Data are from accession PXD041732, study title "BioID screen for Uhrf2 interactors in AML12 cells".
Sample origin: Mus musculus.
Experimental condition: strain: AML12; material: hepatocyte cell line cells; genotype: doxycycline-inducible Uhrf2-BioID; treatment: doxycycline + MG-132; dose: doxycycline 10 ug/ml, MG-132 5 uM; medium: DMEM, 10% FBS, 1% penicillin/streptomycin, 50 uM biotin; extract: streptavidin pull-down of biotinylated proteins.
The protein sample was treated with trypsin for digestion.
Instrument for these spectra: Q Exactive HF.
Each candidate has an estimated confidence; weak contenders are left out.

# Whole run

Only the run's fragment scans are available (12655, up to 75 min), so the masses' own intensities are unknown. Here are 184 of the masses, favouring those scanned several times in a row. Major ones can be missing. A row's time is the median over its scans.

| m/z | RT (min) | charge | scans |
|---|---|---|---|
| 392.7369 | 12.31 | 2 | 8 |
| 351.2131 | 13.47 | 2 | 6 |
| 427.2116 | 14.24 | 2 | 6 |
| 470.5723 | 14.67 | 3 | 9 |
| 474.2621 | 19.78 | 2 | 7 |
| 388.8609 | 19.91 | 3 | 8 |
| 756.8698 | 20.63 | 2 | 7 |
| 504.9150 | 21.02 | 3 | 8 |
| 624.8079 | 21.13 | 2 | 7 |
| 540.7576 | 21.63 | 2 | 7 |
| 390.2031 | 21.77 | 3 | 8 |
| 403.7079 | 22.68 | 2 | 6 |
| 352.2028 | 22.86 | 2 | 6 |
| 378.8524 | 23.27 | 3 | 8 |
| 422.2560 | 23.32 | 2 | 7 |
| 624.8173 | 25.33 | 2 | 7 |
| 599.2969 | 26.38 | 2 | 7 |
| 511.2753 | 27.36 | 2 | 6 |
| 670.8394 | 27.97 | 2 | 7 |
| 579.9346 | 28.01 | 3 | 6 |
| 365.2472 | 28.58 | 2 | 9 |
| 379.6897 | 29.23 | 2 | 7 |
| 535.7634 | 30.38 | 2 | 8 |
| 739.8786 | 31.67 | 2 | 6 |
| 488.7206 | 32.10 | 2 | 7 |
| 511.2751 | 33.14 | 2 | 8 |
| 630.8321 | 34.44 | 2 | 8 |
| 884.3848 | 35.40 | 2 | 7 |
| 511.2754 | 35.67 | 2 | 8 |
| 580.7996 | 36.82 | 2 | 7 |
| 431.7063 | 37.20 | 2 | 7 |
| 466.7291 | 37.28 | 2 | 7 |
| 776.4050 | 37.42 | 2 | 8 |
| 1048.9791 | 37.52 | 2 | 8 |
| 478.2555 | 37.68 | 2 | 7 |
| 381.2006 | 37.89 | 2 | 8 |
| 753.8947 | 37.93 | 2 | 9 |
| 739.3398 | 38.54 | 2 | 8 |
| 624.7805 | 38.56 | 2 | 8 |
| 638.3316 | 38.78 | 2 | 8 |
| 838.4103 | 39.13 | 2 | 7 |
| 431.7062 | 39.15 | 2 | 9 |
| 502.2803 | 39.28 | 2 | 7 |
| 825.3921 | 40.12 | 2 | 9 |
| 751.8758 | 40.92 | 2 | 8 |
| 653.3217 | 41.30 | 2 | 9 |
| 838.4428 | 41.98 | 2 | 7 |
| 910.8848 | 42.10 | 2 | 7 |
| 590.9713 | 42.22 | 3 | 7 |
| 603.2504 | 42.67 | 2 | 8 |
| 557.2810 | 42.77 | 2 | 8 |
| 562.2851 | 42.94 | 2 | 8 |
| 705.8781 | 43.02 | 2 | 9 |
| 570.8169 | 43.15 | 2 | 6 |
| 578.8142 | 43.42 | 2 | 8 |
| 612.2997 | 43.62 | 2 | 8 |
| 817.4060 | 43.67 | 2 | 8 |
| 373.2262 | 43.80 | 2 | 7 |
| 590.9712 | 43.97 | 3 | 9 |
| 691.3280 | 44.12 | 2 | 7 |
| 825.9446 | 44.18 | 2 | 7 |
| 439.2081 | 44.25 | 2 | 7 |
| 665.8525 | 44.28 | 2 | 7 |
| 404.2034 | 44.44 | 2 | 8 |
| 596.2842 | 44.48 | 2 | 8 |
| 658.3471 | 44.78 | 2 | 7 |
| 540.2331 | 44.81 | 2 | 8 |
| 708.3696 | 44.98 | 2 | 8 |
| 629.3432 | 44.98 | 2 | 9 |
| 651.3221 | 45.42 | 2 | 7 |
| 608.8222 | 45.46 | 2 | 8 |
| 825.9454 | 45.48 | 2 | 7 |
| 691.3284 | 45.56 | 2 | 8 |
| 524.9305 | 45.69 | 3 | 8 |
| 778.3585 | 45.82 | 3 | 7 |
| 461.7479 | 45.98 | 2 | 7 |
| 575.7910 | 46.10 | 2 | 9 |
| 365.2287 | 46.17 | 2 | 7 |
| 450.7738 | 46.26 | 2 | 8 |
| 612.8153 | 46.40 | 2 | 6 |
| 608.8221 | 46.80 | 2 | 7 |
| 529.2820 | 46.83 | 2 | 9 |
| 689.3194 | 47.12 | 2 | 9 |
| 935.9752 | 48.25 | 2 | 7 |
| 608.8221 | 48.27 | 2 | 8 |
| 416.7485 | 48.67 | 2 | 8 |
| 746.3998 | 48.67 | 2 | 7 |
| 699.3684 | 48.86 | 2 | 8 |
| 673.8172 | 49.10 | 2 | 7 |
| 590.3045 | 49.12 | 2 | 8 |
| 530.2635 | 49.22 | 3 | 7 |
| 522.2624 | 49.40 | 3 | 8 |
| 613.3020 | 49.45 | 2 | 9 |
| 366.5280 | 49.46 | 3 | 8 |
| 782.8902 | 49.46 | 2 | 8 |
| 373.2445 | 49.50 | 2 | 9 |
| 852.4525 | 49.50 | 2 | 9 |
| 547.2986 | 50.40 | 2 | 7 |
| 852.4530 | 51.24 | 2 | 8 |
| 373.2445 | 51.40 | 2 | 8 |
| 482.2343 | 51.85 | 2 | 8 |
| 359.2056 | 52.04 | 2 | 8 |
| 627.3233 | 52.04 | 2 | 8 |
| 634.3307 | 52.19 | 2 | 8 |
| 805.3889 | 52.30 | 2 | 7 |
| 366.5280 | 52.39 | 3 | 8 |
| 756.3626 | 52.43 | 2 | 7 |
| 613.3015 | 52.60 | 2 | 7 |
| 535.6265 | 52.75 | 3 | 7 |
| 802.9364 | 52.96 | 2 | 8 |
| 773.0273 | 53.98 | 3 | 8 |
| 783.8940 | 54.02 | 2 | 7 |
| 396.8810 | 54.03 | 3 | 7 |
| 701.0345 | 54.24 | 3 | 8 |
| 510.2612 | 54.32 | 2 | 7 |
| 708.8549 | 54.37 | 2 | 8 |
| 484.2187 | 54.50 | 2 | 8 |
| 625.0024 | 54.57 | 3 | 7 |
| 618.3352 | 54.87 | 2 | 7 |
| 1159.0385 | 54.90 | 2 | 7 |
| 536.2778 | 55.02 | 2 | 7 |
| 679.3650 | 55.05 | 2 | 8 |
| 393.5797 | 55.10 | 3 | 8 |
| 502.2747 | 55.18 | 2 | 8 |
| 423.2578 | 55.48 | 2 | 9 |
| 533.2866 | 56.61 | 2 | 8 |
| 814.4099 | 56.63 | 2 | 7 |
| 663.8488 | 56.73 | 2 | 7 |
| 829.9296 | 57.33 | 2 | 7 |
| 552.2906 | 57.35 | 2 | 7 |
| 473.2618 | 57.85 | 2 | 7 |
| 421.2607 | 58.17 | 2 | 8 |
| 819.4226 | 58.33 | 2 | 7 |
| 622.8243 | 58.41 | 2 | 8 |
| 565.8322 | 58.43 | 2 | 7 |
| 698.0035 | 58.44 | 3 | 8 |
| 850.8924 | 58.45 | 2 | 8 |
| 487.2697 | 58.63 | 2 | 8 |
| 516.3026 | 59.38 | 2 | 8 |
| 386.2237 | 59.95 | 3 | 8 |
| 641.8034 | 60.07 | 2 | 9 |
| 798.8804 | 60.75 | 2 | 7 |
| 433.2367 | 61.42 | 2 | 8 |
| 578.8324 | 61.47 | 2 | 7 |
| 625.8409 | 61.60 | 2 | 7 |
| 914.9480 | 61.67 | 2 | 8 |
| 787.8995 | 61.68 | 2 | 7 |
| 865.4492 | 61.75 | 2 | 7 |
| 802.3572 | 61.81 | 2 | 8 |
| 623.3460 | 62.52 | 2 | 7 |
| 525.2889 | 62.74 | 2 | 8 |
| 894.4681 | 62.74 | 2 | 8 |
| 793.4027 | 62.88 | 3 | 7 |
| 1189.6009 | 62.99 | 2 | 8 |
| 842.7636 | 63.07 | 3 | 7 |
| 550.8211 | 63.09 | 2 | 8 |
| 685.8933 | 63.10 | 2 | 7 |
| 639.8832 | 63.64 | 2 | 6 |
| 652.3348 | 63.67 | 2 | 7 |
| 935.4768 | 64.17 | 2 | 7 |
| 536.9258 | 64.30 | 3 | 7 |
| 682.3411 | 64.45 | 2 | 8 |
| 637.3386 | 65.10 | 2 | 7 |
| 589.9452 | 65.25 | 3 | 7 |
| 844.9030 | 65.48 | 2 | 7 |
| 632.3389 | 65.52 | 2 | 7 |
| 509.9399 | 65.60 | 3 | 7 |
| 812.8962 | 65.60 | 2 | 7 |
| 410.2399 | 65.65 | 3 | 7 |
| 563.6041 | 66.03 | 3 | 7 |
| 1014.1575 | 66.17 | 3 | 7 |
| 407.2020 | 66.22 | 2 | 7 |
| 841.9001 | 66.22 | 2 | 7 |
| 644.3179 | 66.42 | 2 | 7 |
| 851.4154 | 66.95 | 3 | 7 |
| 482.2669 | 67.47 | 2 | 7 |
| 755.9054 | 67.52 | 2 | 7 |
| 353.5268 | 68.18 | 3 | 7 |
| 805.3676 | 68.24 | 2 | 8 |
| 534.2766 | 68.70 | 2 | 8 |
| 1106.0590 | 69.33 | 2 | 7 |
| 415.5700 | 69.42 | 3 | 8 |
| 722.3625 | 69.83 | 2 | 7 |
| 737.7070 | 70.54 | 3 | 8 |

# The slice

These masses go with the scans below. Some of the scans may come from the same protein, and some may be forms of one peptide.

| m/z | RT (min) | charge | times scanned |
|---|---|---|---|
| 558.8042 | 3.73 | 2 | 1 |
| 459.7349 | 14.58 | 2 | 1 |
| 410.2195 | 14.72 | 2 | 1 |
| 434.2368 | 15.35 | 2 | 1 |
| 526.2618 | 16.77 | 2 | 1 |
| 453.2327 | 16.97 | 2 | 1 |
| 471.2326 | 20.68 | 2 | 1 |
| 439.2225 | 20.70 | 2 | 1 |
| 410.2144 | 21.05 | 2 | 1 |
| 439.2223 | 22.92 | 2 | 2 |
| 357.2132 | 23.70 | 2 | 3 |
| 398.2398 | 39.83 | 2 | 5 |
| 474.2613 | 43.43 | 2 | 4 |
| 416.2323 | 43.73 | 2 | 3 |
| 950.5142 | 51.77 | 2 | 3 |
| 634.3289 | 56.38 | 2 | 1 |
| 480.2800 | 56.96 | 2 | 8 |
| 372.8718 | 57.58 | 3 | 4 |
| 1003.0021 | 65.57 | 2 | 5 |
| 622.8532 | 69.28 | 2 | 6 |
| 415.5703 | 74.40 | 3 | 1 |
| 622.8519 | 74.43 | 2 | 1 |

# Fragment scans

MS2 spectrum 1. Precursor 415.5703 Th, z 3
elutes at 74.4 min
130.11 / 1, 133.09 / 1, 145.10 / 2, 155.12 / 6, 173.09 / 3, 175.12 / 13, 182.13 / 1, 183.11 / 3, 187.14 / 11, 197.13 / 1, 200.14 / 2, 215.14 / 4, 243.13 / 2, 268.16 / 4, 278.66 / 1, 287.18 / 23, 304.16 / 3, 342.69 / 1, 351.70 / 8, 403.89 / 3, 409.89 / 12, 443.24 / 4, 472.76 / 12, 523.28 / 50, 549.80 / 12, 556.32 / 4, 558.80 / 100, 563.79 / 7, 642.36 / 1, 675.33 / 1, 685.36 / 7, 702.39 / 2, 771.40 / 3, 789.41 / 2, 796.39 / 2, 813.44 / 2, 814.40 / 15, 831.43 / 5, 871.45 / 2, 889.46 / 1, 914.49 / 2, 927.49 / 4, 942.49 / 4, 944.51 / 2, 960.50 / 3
Ions assigned: y1 (175.12); y2 (304.16); y4^2+ (287.18); y5 (702.39); y5^2+ (351.70); y6 (831.43); y7 (944.51); y7^2+ (472.76); y8^2+ (523.28); y9^2+ (558.80); b2 (200.14); y3-17 (443.24); y4-17 (556.32); y4-17^2+ (278.66); y5-17 (685.36); y5-18^2+ (342.69); y6-17 (814.40); y7-17 (927.49); y9-18^2+ (549.80); b2-18 (182.13); b2-17 (183.11); precursor-17^3+ (409.89); int. AT-28 (145.10); int. AT (173.09); int. TI-28 (187.14); int. TI-18 (197.13); int. TI (215.14); int. IE (243.13)
Hits:
  KATIEELRER | 0.99

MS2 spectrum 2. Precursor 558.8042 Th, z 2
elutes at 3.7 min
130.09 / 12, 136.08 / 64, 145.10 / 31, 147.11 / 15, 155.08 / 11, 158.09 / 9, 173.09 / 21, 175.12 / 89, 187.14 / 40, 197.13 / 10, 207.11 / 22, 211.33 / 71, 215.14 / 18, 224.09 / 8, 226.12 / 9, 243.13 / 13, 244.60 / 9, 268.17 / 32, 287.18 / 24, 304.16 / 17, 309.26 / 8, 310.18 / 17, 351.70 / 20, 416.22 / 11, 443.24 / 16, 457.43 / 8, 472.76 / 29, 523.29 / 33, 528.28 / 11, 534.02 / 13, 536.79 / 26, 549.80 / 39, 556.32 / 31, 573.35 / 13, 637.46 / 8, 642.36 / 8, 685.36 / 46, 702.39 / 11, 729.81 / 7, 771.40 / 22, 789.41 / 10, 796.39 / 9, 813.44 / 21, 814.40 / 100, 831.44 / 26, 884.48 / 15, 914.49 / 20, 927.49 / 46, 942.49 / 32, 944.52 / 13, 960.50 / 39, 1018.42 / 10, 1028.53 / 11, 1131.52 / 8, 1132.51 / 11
Compared with scan 1, the neutral mass is about 128.10 Da lighter. Recurring here: that scan's y2, y4^2+, y5, y5^2+, y6, y7, y7^2+ and y8^2+.
Ions assigned: y1 (175.12); y2 (304.16); y4 (573.35); y4^2+ (287.18); y5 (702.39); y5^2+ (351.70); y6 (831.44); y6^2+ (416.22); y7 (944.52); y7^2+ (472.76); y8^2+ (523.29); b2 (173.09); b7 (813.44); b8 (942.49); y1-17 (158.09); y3-17 (443.24); y4-17 (556.32); y5-17 (685.36); y6-17 (814.40); y7-17 (927.49); y8-17 (1028.53); b2-18 (155.08); b3-18 (268.17); a2 (145.10); a8 (914.49); precursor-18^2+ (549.80); int. TI-28 (187.14); int. TI-18 (197.13); int. TI (215.14); int. IE (243.13); int. EELR (528.28)
Hits:
  ATIEELRER | 0.99

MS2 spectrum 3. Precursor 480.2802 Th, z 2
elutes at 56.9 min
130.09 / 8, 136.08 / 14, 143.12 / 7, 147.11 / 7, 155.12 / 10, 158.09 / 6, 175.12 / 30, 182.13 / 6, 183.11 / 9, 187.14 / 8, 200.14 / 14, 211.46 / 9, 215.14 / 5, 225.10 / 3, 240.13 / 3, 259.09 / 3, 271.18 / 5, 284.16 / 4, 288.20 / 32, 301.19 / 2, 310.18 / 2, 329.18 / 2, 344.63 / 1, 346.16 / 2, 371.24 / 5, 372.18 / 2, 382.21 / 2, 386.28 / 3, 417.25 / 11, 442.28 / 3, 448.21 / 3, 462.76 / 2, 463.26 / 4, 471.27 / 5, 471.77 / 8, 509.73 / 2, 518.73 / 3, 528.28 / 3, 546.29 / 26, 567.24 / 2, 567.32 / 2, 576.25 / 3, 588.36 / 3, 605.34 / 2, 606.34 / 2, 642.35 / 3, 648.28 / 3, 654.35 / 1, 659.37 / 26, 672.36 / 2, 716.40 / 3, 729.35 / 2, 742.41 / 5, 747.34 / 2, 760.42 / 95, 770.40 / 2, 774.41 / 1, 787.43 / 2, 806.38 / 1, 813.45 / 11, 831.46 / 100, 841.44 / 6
Against scan 1, this peptide measures about 285.14 Da lighter. The peaks in common include that scan's b2 and y1. Shifted by that mass: that scan's y5 to 417.25 (y3 here), y6 to 546.29 (y4 here), y7 to 659.37 (y5 here).
Ions assigned: y1 (175.12); y2 (288.20); y3 (417.25); y4 (546.29); y5 (659.37); y6 (760.42); y7 (831.46); b2 (200.14); b3 (301.19); b6 (672.36); y1-17 (158.09); y2-17 (271.18); y4-18 (528.28); y5-17 (642.35); y6-18 (742.41); y7-18 (813.45); b2-18 (182.13); b2-17 (183.11); b3-17 (284.16); b6-18 (654.35); precursor-18^2+ (471.27); precursor-17^2+ (471.77); int. TI-28 (187.14); int. TI (215.14); int. EE (259.09); int. IEE (372.18)
Hits:
  KATIEELR | 0.99

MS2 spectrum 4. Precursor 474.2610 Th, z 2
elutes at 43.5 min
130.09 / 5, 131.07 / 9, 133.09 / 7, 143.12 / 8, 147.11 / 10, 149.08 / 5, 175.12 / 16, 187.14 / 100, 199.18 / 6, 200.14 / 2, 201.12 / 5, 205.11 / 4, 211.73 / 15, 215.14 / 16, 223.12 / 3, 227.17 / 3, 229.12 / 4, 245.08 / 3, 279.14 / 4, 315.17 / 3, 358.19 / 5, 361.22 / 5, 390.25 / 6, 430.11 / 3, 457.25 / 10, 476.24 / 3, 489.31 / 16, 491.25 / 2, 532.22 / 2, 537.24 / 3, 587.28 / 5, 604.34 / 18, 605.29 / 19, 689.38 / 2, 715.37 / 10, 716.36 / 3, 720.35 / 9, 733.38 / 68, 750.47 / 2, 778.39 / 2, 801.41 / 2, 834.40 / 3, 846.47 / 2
Ions assigned: y1 (147.11); y3 (390.25); y4 (489.31); y5 (604.34); y6 (733.38); y7 (846.47); b2 (215.14); b7 (801.41); y1-17 (130.09); y6-18 (715.37); y6-17 (716.36); y6-18^2+ (358.19); a2 (187.14); int. ED (245.08)
Hits:
  TIEDVSRK | 0.99

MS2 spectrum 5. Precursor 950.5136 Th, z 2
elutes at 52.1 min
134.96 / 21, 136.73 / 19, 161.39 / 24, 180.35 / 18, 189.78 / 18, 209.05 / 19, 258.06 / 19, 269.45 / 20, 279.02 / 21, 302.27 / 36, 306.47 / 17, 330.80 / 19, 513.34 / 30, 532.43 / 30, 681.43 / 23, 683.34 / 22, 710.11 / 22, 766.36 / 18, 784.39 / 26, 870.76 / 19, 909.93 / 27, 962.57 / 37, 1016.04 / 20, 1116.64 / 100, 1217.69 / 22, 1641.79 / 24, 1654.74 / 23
Ions assigned: y5 (513.34); y7 (681.43); y10 (962.57); y12 (1116.64); y13 (1217.69); b7 (683.34); b8 (784.39)
Hits:
  TPVGAEQTPGPPSPAPGLVK | 0.90

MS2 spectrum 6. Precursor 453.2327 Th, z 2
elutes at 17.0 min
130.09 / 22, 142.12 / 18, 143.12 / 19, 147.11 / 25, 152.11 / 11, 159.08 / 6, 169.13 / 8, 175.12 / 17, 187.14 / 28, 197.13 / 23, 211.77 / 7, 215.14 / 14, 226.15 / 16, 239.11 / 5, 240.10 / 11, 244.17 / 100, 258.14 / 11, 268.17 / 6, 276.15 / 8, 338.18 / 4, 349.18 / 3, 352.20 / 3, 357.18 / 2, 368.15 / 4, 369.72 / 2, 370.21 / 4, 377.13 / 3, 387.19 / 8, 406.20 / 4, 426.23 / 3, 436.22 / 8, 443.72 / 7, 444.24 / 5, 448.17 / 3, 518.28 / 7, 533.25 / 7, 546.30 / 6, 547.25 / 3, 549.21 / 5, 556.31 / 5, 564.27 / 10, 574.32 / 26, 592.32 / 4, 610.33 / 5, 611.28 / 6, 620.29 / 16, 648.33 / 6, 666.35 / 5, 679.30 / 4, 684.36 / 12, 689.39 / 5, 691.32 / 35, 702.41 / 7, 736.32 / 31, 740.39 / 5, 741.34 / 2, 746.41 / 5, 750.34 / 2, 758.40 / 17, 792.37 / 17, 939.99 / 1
Ions assigned: y1 (147.11); y2 (244.17); y5 (533.25); y6 (620.29); y7 (691.32); y8 (792.37); b2 (215.14); y1-17 (130.09); y2-18 (226.15); b2-18 (197.13); b3-18 (268.17); b8-18 (741.34); a2 (187.14); int. AS (159.08); int. SSSD (377.13)
Hits:
  LTASSSDPK | 0.99

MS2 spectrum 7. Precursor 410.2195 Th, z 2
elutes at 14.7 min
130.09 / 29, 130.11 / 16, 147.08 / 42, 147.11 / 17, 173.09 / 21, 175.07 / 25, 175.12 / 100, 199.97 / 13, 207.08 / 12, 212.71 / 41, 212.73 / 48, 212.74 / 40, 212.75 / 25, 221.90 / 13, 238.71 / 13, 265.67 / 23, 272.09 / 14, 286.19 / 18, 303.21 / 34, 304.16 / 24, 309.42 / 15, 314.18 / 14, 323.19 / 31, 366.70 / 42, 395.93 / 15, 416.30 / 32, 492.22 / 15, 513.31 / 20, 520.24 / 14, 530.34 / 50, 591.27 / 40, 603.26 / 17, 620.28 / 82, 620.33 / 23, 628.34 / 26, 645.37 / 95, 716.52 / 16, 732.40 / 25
Ions assigned: y1 (175.12); y2 (303.21); y3 (416.30); y4 (530.34); y4^2+ (265.67); y5 (645.37); y5^2+ (323.19); y6 (732.40); y6^2+ (366.70); b2 (175.07); y2-17 (286.19); y4-17 (513.31); y5-17 (628.34); y5-18^2+ (314.18); b3-18 (272.09); a2 (147.08)
Hits:
  SSDNIKR | 0.99

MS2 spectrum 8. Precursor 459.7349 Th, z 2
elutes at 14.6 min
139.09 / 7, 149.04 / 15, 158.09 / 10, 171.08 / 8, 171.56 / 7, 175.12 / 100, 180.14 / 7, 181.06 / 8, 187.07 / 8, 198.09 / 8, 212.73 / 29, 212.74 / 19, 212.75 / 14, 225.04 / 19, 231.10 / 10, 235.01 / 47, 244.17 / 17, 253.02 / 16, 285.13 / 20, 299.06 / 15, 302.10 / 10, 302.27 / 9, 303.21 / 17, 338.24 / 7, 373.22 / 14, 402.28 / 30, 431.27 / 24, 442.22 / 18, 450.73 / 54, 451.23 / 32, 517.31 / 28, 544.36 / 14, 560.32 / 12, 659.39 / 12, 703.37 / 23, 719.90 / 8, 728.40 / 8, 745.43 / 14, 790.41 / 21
Ions assigned: y1 (175.12); y2 (303.21); y3 (402.28); y4 (517.31); y6 (703.37); y7 (790.41); y1-17 (158.09); b2-18 (198.09); precursor-18^2+ (450.73); precursor-17^2+ (451.23); int. GE (187.07); int. GED (302.10)
Hits:
  QSGEDVKR | 0.99

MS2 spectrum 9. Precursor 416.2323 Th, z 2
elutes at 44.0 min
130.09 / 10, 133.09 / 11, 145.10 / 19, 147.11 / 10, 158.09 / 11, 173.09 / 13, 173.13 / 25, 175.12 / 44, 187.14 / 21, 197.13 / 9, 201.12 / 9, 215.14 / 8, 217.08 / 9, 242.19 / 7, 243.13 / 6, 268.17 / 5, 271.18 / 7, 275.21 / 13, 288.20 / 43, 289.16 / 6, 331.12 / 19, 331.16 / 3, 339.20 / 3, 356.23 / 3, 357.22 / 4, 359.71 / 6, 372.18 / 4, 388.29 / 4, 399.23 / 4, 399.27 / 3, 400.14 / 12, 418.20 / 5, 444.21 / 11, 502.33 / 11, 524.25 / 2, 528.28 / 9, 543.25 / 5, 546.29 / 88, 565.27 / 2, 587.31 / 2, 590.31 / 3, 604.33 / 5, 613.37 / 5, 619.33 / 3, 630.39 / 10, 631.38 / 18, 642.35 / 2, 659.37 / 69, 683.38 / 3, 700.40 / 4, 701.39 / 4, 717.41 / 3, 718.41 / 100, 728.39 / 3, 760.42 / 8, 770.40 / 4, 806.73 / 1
Relative to scan 3, the neutral mass is about 128.10 Da lighter. The peaks in common include that scan's y1, y2, y4, y5 and y6. Shifted by that mass: that scan's b3 to 173.09 (b2 here).
Ions assigned: y1 (175.12); y2 (288.20); y4 (546.29); y5 (659.37); y6 (760.42); b2 (173.09); y1-17 (158.09); y2-17 (271.18); y3-18 (399.23); y4-18 (528.28); y5-17 (642.35); b3-18 (268.17); a2 (145.10); int. TI-28 (187.14); int. TI-18 (197.13); int. TI (215.14); int. IE (243.13); int. IEE (372.18)
Hits:
  ATIEELR | 0.98

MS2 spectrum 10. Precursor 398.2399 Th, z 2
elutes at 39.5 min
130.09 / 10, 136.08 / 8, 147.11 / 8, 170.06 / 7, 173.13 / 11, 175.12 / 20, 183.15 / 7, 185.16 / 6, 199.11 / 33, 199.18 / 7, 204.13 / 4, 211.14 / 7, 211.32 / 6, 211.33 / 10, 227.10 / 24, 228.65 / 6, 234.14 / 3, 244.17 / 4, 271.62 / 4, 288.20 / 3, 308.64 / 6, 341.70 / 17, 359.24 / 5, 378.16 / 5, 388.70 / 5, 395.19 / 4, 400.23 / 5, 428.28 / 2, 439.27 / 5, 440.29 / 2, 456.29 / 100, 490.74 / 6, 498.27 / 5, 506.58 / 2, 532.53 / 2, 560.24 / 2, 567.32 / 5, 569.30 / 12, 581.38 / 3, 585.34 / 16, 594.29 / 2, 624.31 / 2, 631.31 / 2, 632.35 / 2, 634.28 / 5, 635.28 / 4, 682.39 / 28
Ions assigned: y1 (175.12); y2 (288.20); y3 (359.24); y4 (456.29); y4^2+ (228.65); y5 (585.34); y6 (682.39); y6^2+ (341.70); b2 (211.14); y4-17 (439.27); y5-18 (567.32); a2 (183.15); int. PE-28 (199.11); int. PE (227.10)
Hits:
  LPEPAIR | 0.99

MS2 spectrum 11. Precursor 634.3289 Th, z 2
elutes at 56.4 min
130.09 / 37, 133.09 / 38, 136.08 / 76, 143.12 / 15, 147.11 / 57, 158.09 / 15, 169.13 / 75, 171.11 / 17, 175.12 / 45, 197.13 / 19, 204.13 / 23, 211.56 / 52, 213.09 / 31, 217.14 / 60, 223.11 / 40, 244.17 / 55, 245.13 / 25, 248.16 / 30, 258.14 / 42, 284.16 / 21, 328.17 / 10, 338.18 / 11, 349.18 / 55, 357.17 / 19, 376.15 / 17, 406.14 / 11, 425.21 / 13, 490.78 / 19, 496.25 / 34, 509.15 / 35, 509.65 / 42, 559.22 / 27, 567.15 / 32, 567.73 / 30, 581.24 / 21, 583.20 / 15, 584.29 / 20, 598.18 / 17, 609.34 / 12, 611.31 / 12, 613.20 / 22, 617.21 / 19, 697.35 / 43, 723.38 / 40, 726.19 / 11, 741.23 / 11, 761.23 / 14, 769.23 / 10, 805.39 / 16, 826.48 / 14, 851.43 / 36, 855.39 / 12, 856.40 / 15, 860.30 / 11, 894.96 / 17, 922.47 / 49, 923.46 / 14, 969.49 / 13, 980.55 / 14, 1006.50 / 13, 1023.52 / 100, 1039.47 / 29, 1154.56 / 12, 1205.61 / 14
Ions assigned: y1 (175.12); y2 (338.18); y3 (425.21); y4 (496.25); y5 (609.34); y6 (723.38); y7 (851.43); y8 (922.47); y9 (1023.52); y10 (1154.56); b2 (245.13); y1-17 (158.09); y9-17 (1006.50); b3-18 (328.17); a2 (217.14); imm(Y) (136.08)
Hits:
  LMTAQNLASYR | 0.99

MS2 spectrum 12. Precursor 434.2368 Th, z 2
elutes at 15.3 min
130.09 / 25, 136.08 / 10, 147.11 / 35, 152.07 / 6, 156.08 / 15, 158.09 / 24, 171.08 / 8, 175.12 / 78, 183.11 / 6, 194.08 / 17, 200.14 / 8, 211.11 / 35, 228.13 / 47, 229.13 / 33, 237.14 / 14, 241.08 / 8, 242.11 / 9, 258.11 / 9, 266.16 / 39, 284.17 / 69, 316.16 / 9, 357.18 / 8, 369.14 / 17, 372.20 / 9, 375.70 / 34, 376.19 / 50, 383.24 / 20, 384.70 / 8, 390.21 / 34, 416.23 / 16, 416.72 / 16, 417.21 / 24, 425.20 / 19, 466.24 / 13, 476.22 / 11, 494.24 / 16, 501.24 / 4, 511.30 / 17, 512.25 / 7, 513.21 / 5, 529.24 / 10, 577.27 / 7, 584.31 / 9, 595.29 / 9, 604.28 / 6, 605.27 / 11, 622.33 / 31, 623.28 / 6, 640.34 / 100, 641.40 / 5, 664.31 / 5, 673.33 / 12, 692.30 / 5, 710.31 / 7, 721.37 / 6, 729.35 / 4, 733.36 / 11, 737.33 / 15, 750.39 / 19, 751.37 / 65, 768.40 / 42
Ions assigned: y1 (147.11); y2 (284.17); y3 (383.24); y4 (511.30); y5 (640.34); y6 (768.40); y6^2+ (384.70); b2 (228.13); b3 (357.18); b6 (721.37); y1-17 (130.09); y2-18 (266.16); y5-18 (622.33); y6-18 (750.39); y6-17 (751.37); y6-18^2+ (375.70); y6-17^2+ (376.19); b2-17 (211.11); a2 (200.14); int. VH (237.14); int. QE (258.11); int. EQVH (494.24)
Hits:
  VQEQVHK | 0.99

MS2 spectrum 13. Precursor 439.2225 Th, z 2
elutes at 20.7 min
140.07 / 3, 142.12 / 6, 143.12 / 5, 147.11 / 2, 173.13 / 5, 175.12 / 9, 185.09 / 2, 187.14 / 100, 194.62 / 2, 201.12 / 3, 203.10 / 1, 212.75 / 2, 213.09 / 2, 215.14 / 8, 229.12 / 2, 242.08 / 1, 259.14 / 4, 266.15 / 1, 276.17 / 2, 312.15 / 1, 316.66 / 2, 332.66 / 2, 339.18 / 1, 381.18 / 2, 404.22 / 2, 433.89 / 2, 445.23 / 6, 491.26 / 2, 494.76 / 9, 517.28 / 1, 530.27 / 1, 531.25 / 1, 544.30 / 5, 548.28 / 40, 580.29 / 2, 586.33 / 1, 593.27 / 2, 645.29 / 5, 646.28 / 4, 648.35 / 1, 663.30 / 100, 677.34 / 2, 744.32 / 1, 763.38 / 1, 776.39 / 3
Ions assigned: y1 (175.12); y2 (276.17); y3 (404.22); y4 (491.26); y5 (548.28); y6 (663.30); y7 (776.39); b2 (215.14); y5-18 (530.27); y5-17 (531.25); y6-18 (645.29); y6-17 (646.28); b3-18 (312.15); a2 (187.14); int. ID-28 (201.12); int. ID (229.12)
Hits:
  TIDGSQTR | 0.99

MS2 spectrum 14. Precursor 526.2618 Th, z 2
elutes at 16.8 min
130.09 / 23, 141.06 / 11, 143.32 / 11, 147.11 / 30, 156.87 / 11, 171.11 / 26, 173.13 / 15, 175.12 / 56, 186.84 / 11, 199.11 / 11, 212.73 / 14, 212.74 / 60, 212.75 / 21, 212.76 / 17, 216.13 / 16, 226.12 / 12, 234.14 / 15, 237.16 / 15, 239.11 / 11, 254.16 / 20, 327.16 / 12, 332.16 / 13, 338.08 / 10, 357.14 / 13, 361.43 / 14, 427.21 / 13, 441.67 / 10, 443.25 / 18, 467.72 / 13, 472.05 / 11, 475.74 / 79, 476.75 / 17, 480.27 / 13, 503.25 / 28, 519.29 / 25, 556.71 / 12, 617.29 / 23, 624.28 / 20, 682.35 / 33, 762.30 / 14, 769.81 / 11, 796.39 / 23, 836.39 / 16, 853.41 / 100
Ions assigned: y1 (175.12); y4 (519.29); y5 (682.35); y6 (796.39); y7 (853.41); y7^2+ (427.21); y8^2+ (475.74); b2 (199.11); y7-17 (836.39); a2 (171.11); int. SK (216.13)
Hits:
  TPGNYESKR | 0.99

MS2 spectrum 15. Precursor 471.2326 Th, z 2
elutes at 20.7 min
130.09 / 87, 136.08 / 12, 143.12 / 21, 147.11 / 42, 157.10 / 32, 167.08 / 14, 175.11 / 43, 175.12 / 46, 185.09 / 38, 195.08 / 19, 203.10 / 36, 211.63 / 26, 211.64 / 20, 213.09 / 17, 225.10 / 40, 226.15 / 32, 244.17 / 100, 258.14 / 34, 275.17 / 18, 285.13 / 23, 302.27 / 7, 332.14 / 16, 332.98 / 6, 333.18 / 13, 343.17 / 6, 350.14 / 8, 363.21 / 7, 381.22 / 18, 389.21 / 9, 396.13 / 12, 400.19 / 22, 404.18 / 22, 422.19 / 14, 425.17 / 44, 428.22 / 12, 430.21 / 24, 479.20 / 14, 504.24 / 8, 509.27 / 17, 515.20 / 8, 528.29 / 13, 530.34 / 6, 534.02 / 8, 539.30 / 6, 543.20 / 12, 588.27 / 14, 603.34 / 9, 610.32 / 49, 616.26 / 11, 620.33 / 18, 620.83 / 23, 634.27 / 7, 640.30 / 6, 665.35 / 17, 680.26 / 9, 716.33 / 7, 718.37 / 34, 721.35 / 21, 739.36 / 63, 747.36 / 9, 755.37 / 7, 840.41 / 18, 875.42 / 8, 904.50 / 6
Ions assigned: y1 (147.11); y2 (275.17); y4 (509.27); y5 (610.32); y6 (739.36); y7 (840.41); b2 (203.10); y1-17 (130.09); y2-17 (258.14); y6-18 (721.35); b2-18 (185.09); a2 (175.11)
Hits:
  TTETSFQK | 0.99

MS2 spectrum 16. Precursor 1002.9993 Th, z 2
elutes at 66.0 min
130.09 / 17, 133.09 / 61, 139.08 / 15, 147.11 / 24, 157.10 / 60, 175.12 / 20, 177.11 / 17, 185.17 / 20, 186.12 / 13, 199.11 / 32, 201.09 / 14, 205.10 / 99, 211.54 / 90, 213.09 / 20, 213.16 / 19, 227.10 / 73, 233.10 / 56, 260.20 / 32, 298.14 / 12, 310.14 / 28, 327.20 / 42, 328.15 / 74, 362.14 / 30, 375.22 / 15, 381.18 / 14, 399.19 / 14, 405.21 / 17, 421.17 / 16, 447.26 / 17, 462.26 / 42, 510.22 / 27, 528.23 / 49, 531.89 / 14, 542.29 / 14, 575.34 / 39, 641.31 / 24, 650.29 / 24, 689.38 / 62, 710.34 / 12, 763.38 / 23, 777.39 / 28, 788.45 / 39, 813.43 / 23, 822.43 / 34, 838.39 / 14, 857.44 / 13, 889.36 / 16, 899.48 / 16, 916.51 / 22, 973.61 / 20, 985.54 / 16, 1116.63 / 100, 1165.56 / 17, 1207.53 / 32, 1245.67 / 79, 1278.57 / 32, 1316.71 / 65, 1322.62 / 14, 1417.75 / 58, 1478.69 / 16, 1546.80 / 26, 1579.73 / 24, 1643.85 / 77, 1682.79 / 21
Ions assigned: y1 (147.11); y2 (260.20); y3 (375.22); y4 (462.26); y5 (575.34); y6 (689.38); y7 (788.45); y8 (916.51); y10 (1116.63); y11 (1245.67); y12 (1316.71); y13 (1417.75); y14 (1546.80); y15 (1643.85); y15^2+ (822.43); b2 (233.10); b3 (362.14); b8 (889.36); y1-17 (130.09); y8-17 (899.48); y9-18 (985.54); y15-18^2+ (813.43); a2 (205.10); int. EP-28 (199.11); int. AE (201.09); int. EP (227.10); int. PET-18 (310.14); int. PET (328.15); int. PETA (399.19); int. PETAE (528.23); int. PETAEL (641.31)
Hits:
  TMEPETAELSQVNLSDLK | 0.90
Probable co-eluting peptide: IVNVTSLAAEEDLGGMSGNK [z=2] - b2 (213.16); b3 (327.20); y4 (405.21); y7 (650.29); y8 (763.38); y12 (1207.53); y13 (1278.57); y15 (1478.69); y16 (1579.73)

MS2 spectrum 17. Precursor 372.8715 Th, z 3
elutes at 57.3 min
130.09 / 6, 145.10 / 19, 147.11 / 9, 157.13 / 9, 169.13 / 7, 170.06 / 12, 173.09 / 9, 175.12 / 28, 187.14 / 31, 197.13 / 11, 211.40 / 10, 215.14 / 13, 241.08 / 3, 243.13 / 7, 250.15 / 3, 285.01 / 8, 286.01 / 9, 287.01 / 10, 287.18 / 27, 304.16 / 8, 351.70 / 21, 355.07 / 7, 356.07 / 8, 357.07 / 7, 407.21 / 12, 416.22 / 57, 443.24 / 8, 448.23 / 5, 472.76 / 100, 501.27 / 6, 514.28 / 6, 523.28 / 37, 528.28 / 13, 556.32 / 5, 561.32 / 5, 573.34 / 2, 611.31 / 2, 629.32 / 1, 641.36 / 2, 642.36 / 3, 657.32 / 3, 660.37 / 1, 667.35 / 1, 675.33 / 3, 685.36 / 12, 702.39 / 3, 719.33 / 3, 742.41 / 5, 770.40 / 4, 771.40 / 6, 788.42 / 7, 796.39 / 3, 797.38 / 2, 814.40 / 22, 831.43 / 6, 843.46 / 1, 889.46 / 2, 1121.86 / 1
Same neutral mass as scan 2, in a different charge state, but 54 min later. The peaks in common include scan 2's y4, y4^2+, y5, y5^2+, y6, y6^2+, y7^2+ and y8^2+.
Ions assigned: y1 (175.12); y2 (304.16); y4 (573.34); y4^2+ (287.18); y5 (702.39); y5^2+ (351.70); y6 (831.43); y6^2+ (416.22); y7^2+ (472.76); y8^2+ (523.28); b2 (173.09); y3-17 (443.24); y4-17 (556.32); y5-17 (685.36); y6-17 (814.40); y6-18^2+ (407.21); y8-18^2+ (514.28); a2 (145.10); int. TI-28 (187.14); int. TI-18 (197.13); int. TI (215.14); int. IE (243.13); int. EELR (528.28)
Hits:
  ATIEELRER | 0.99

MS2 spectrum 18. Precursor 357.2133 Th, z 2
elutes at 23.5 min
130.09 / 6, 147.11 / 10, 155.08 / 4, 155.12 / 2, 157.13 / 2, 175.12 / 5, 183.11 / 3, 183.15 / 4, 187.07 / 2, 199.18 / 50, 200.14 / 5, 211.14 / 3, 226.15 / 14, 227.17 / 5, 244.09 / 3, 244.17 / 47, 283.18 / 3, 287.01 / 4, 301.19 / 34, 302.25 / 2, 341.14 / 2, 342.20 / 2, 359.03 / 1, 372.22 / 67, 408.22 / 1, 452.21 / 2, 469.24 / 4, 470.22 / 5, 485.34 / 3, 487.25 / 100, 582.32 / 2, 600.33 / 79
Ions assigned: y1 (147.11); y2 (244.17); y3 (301.19); y4 (372.22); y5 (487.25); y6 (600.33); b2 (227.17); b3 (342.20); y1-17 (130.09); y2-18 (226.15); y3-18 (283.18); y5-18 (469.24); y5-17 (470.22); y6-18 (582.32); a2 (199.18); int. GP (155.08); int. DA (187.07); int. DAG (244.09); int. DAGP (341.14)
Hits:
  IIDAGPK | 0.99

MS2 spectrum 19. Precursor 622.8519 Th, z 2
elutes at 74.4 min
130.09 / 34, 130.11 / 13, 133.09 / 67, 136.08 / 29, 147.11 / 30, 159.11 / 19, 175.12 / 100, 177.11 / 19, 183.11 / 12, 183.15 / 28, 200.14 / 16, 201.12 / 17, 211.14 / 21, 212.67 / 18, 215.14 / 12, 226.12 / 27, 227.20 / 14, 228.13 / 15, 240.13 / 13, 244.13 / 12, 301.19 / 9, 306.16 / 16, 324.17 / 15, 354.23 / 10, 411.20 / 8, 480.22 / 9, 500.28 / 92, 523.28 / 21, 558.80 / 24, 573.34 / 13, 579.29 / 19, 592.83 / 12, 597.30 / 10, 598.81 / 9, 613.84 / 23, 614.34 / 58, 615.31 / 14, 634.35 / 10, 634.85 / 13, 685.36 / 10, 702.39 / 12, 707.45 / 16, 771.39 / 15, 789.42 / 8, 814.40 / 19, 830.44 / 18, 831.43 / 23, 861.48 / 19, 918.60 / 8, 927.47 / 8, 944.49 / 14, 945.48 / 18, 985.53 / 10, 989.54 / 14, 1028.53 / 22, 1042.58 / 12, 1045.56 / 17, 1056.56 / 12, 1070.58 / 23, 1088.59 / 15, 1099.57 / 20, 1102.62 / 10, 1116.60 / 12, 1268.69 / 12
Same neutral mass as scan 1, in a different charge state and at about the same time. Recurring here: that scan's b2, y1, y5, y6, y8^2+ and y9^2+.
Ions assigned: y1 (175.12); y4 (573.34); y5 (702.39); y6 (831.43); y8 (1045.56); y8^2+ (523.28); y9 (1116.60); y9^2+ (558.80); b2 (200.14); b3 (301.19); b9 (1070.58); y5-17 (685.36); y6-17 (814.40); y8-17 (1028.53); y9-17 (1099.57); b2-17 (183.11); a9 (1042.58); precursor-18^2+ (613.84); precursor-17^2+ (614.34)
Hits:
  KATIEELRER | 0.99

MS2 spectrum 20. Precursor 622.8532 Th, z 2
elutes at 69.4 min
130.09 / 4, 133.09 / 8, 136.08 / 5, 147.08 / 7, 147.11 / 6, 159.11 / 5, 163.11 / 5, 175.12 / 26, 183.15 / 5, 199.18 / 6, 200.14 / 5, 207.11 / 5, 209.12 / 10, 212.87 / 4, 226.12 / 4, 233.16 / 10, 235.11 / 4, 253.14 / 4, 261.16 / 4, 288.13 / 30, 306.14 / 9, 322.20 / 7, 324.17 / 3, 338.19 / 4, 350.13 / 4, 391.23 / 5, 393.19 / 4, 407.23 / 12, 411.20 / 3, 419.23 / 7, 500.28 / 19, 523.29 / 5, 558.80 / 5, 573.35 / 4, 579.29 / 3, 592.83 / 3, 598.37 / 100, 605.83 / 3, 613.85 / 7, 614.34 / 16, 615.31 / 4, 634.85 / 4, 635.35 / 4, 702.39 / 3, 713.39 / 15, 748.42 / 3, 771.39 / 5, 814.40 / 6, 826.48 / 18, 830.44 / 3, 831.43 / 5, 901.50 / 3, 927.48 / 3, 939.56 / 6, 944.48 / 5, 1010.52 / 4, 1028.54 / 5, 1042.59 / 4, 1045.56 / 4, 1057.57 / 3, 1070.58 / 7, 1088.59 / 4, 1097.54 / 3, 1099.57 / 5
The same precursor as scan 19, but 5 min earlier. Recurring here: that scan's b9, y1, y4, y5, y6, y8, y8^2+ and y9^2+.
Ions assigned: y1 (175.12); y4 (573.35); y5 (702.39); y6 (831.43); y8 (1045.56); y8^2+ (523.29); y9^2+ (558.80); b2 (200.14); b9 (1070.58); y6-17 (814.40); y7-17 (927.48); y8-17 (1028.54); y9-17 (1099.57); a9 (1042.59); precursor-18^2+ (613.85); precursor-17^2+ (614.34)
Hits:
  KATIEELRER | 0.99

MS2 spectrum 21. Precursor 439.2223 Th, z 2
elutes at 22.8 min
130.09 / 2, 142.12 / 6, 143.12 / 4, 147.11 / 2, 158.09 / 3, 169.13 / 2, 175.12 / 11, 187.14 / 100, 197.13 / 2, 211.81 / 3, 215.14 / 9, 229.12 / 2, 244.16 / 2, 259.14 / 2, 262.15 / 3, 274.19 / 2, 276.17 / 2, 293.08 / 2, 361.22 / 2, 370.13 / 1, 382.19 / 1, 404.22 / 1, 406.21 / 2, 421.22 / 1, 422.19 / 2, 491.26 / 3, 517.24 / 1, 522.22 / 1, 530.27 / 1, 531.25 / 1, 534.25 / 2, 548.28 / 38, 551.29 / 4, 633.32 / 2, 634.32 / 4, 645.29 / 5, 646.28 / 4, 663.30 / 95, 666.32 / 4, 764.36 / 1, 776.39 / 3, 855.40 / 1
The same precursor as scan 13, but 2 min later. The peaks in common include scan 13's b2, y1, y2, y3, y4, y5, y6 and y7.
Ions assigned: y1 (175.12); y2 (276.17); y3 (404.22); y4 (491.26); y5 (548.28); y6 (663.30); y7 (776.39); b2 (215.14); y1-17 (158.09); y2-17 (259.14); y5-18 (530.27); y5-17 (531.25); y6-18 (645.29); y6-17 (646.28); b2-18 (197.13); a2 (187.14); int. ID (229.12)
Hits:
  TIDGSQTR | 0.99

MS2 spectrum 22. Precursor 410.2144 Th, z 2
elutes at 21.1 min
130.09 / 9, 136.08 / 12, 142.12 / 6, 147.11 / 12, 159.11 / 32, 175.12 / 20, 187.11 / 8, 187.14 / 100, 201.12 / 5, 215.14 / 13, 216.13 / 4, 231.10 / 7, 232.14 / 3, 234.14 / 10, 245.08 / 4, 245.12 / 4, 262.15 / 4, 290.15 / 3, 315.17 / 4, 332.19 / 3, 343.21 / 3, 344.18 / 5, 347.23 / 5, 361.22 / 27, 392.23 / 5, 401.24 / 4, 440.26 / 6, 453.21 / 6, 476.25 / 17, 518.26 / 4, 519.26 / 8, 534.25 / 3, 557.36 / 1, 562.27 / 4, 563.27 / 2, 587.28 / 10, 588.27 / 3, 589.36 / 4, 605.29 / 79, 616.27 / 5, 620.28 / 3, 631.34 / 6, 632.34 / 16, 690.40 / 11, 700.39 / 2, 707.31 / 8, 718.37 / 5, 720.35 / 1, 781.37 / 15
Compared with scan 4, the neutral mass is about 128.09 Da lighter. Recurring here: scan 4's b2. Shifted by that mass: scan 4's y3 to 262.15 (y2 here), y4 to 361.22 (y3 here), y5 to 476.25 (y4 here), y6 to 605.29 (y5 here), y7 to 718.37 (y6 here).
Ions assigned: y1 (175.12); y2 (262.15); y3 (361.22); y4 (476.25); y5 (605.29); y6 (718.37); b2 (215.14); b3 (344.18); y2-17 (245.12); y3-18 (343.21); y5-18 (587.28); a2 (187.14); int. VS-28 (159.11); int. VS (187.11); int. ED (245.08)
Hits:
  TIEDVSR | 0.99

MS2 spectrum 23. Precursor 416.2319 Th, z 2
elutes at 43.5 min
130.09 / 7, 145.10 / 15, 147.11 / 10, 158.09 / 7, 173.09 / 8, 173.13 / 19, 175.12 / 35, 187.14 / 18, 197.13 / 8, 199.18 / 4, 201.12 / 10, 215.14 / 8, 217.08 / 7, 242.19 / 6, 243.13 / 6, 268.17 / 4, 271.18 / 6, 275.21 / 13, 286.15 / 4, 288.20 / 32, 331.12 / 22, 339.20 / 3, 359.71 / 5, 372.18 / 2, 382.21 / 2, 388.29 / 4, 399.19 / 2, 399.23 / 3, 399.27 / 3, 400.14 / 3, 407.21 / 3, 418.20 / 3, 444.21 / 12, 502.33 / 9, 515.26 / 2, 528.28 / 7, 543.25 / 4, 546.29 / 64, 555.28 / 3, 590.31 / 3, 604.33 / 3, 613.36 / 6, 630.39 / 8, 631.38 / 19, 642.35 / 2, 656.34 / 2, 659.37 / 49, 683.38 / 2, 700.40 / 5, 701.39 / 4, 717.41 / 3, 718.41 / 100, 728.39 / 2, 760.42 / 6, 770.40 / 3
The same precursor as scan 9 and at about the same time. The peaks in common include that scan's b2, y1, y2, y4, y5 and y6.
Ions assigned: y1 (175.12); y2 (288.20); y4 (546.29); y5 (659.37); y6 (760.42); b2 (173.09); y1-17 (158.09); y2-17 (271.18); y3-18 (399.23); y4-18 (528.28); y5-17 (642.35); b3-18 (268.17); a2 (145.10); int. IEE (372.18)
Hits:
  ATIEELR | 0.98

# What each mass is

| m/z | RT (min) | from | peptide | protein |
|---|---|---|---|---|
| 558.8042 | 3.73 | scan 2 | ATIEELRER | Uhrf2 |
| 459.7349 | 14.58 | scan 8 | QSGEDVKR | Nsd1 |
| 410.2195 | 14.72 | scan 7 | SSDNIKR | Nsd1 |
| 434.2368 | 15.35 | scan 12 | VQEQVHK | Nsd1 |
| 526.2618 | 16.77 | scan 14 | TPGNYESKR | Nsd1 |
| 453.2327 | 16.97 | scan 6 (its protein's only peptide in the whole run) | LTASSSDPK | Asxl2 (rests on one peptide) |
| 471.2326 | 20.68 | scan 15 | TTETSFQK | Bbx |
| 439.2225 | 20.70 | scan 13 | TIDGSQTR | Uhrf2 |
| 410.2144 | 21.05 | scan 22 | TIEDVSR | Uhrf2 |
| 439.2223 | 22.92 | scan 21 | TIDGSQTR | Uhrf2 |
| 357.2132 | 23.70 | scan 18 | IIDAGPK | Nsd1 (or a close relative) |
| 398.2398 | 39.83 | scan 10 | LPEPAIR | Nsd1 |
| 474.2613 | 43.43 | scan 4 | TIEDVSRK | Uhrf2 |
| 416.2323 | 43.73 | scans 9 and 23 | ATIEELR | Uhrf2 |
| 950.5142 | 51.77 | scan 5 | TPVGAEQTPGPPSPAPGLVK | Nsd1 |
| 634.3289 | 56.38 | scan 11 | LMTAQNLASYR | Nsd1 |
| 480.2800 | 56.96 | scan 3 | KATIEELR | Uhrf2 |
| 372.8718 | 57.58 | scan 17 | ATIEELRER | Uhrf2 |
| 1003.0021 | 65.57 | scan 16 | TMEPETAELSQVNLSDLK | Nsd1 |
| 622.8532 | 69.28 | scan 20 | KATIEELRER | Uhrf2 |
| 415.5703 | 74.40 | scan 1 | KATIEELRER | Uhrf2 |
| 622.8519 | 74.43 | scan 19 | KATIEELRER | Uhrf2 |

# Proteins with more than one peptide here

- Scans 1, 2, 3, 4, 9, 13, 17, 19, 20, 21, 22 and 23: 7 peptides of E3 ubiquitin-protein ligase UHRF2 (Uhrf2, Q7TMI3). These scans cover residues 7-31 of its 803 residues.
- Scans 5, 7, 8, 10, 11, 12, 14, 16 and 18: 9 peptides of Histone-lysine N-methyltransferase, H3 lysine-36 specific (Nsd1, O88491). These scans cover residues 399-405, 613-630, 823-833, 1160-1166, 1199-1205, 1294-1302, 1496-1503, 1904-1910 and 2457-2476 of its 2588 residues. 1 of the peptides could also come from a close relative.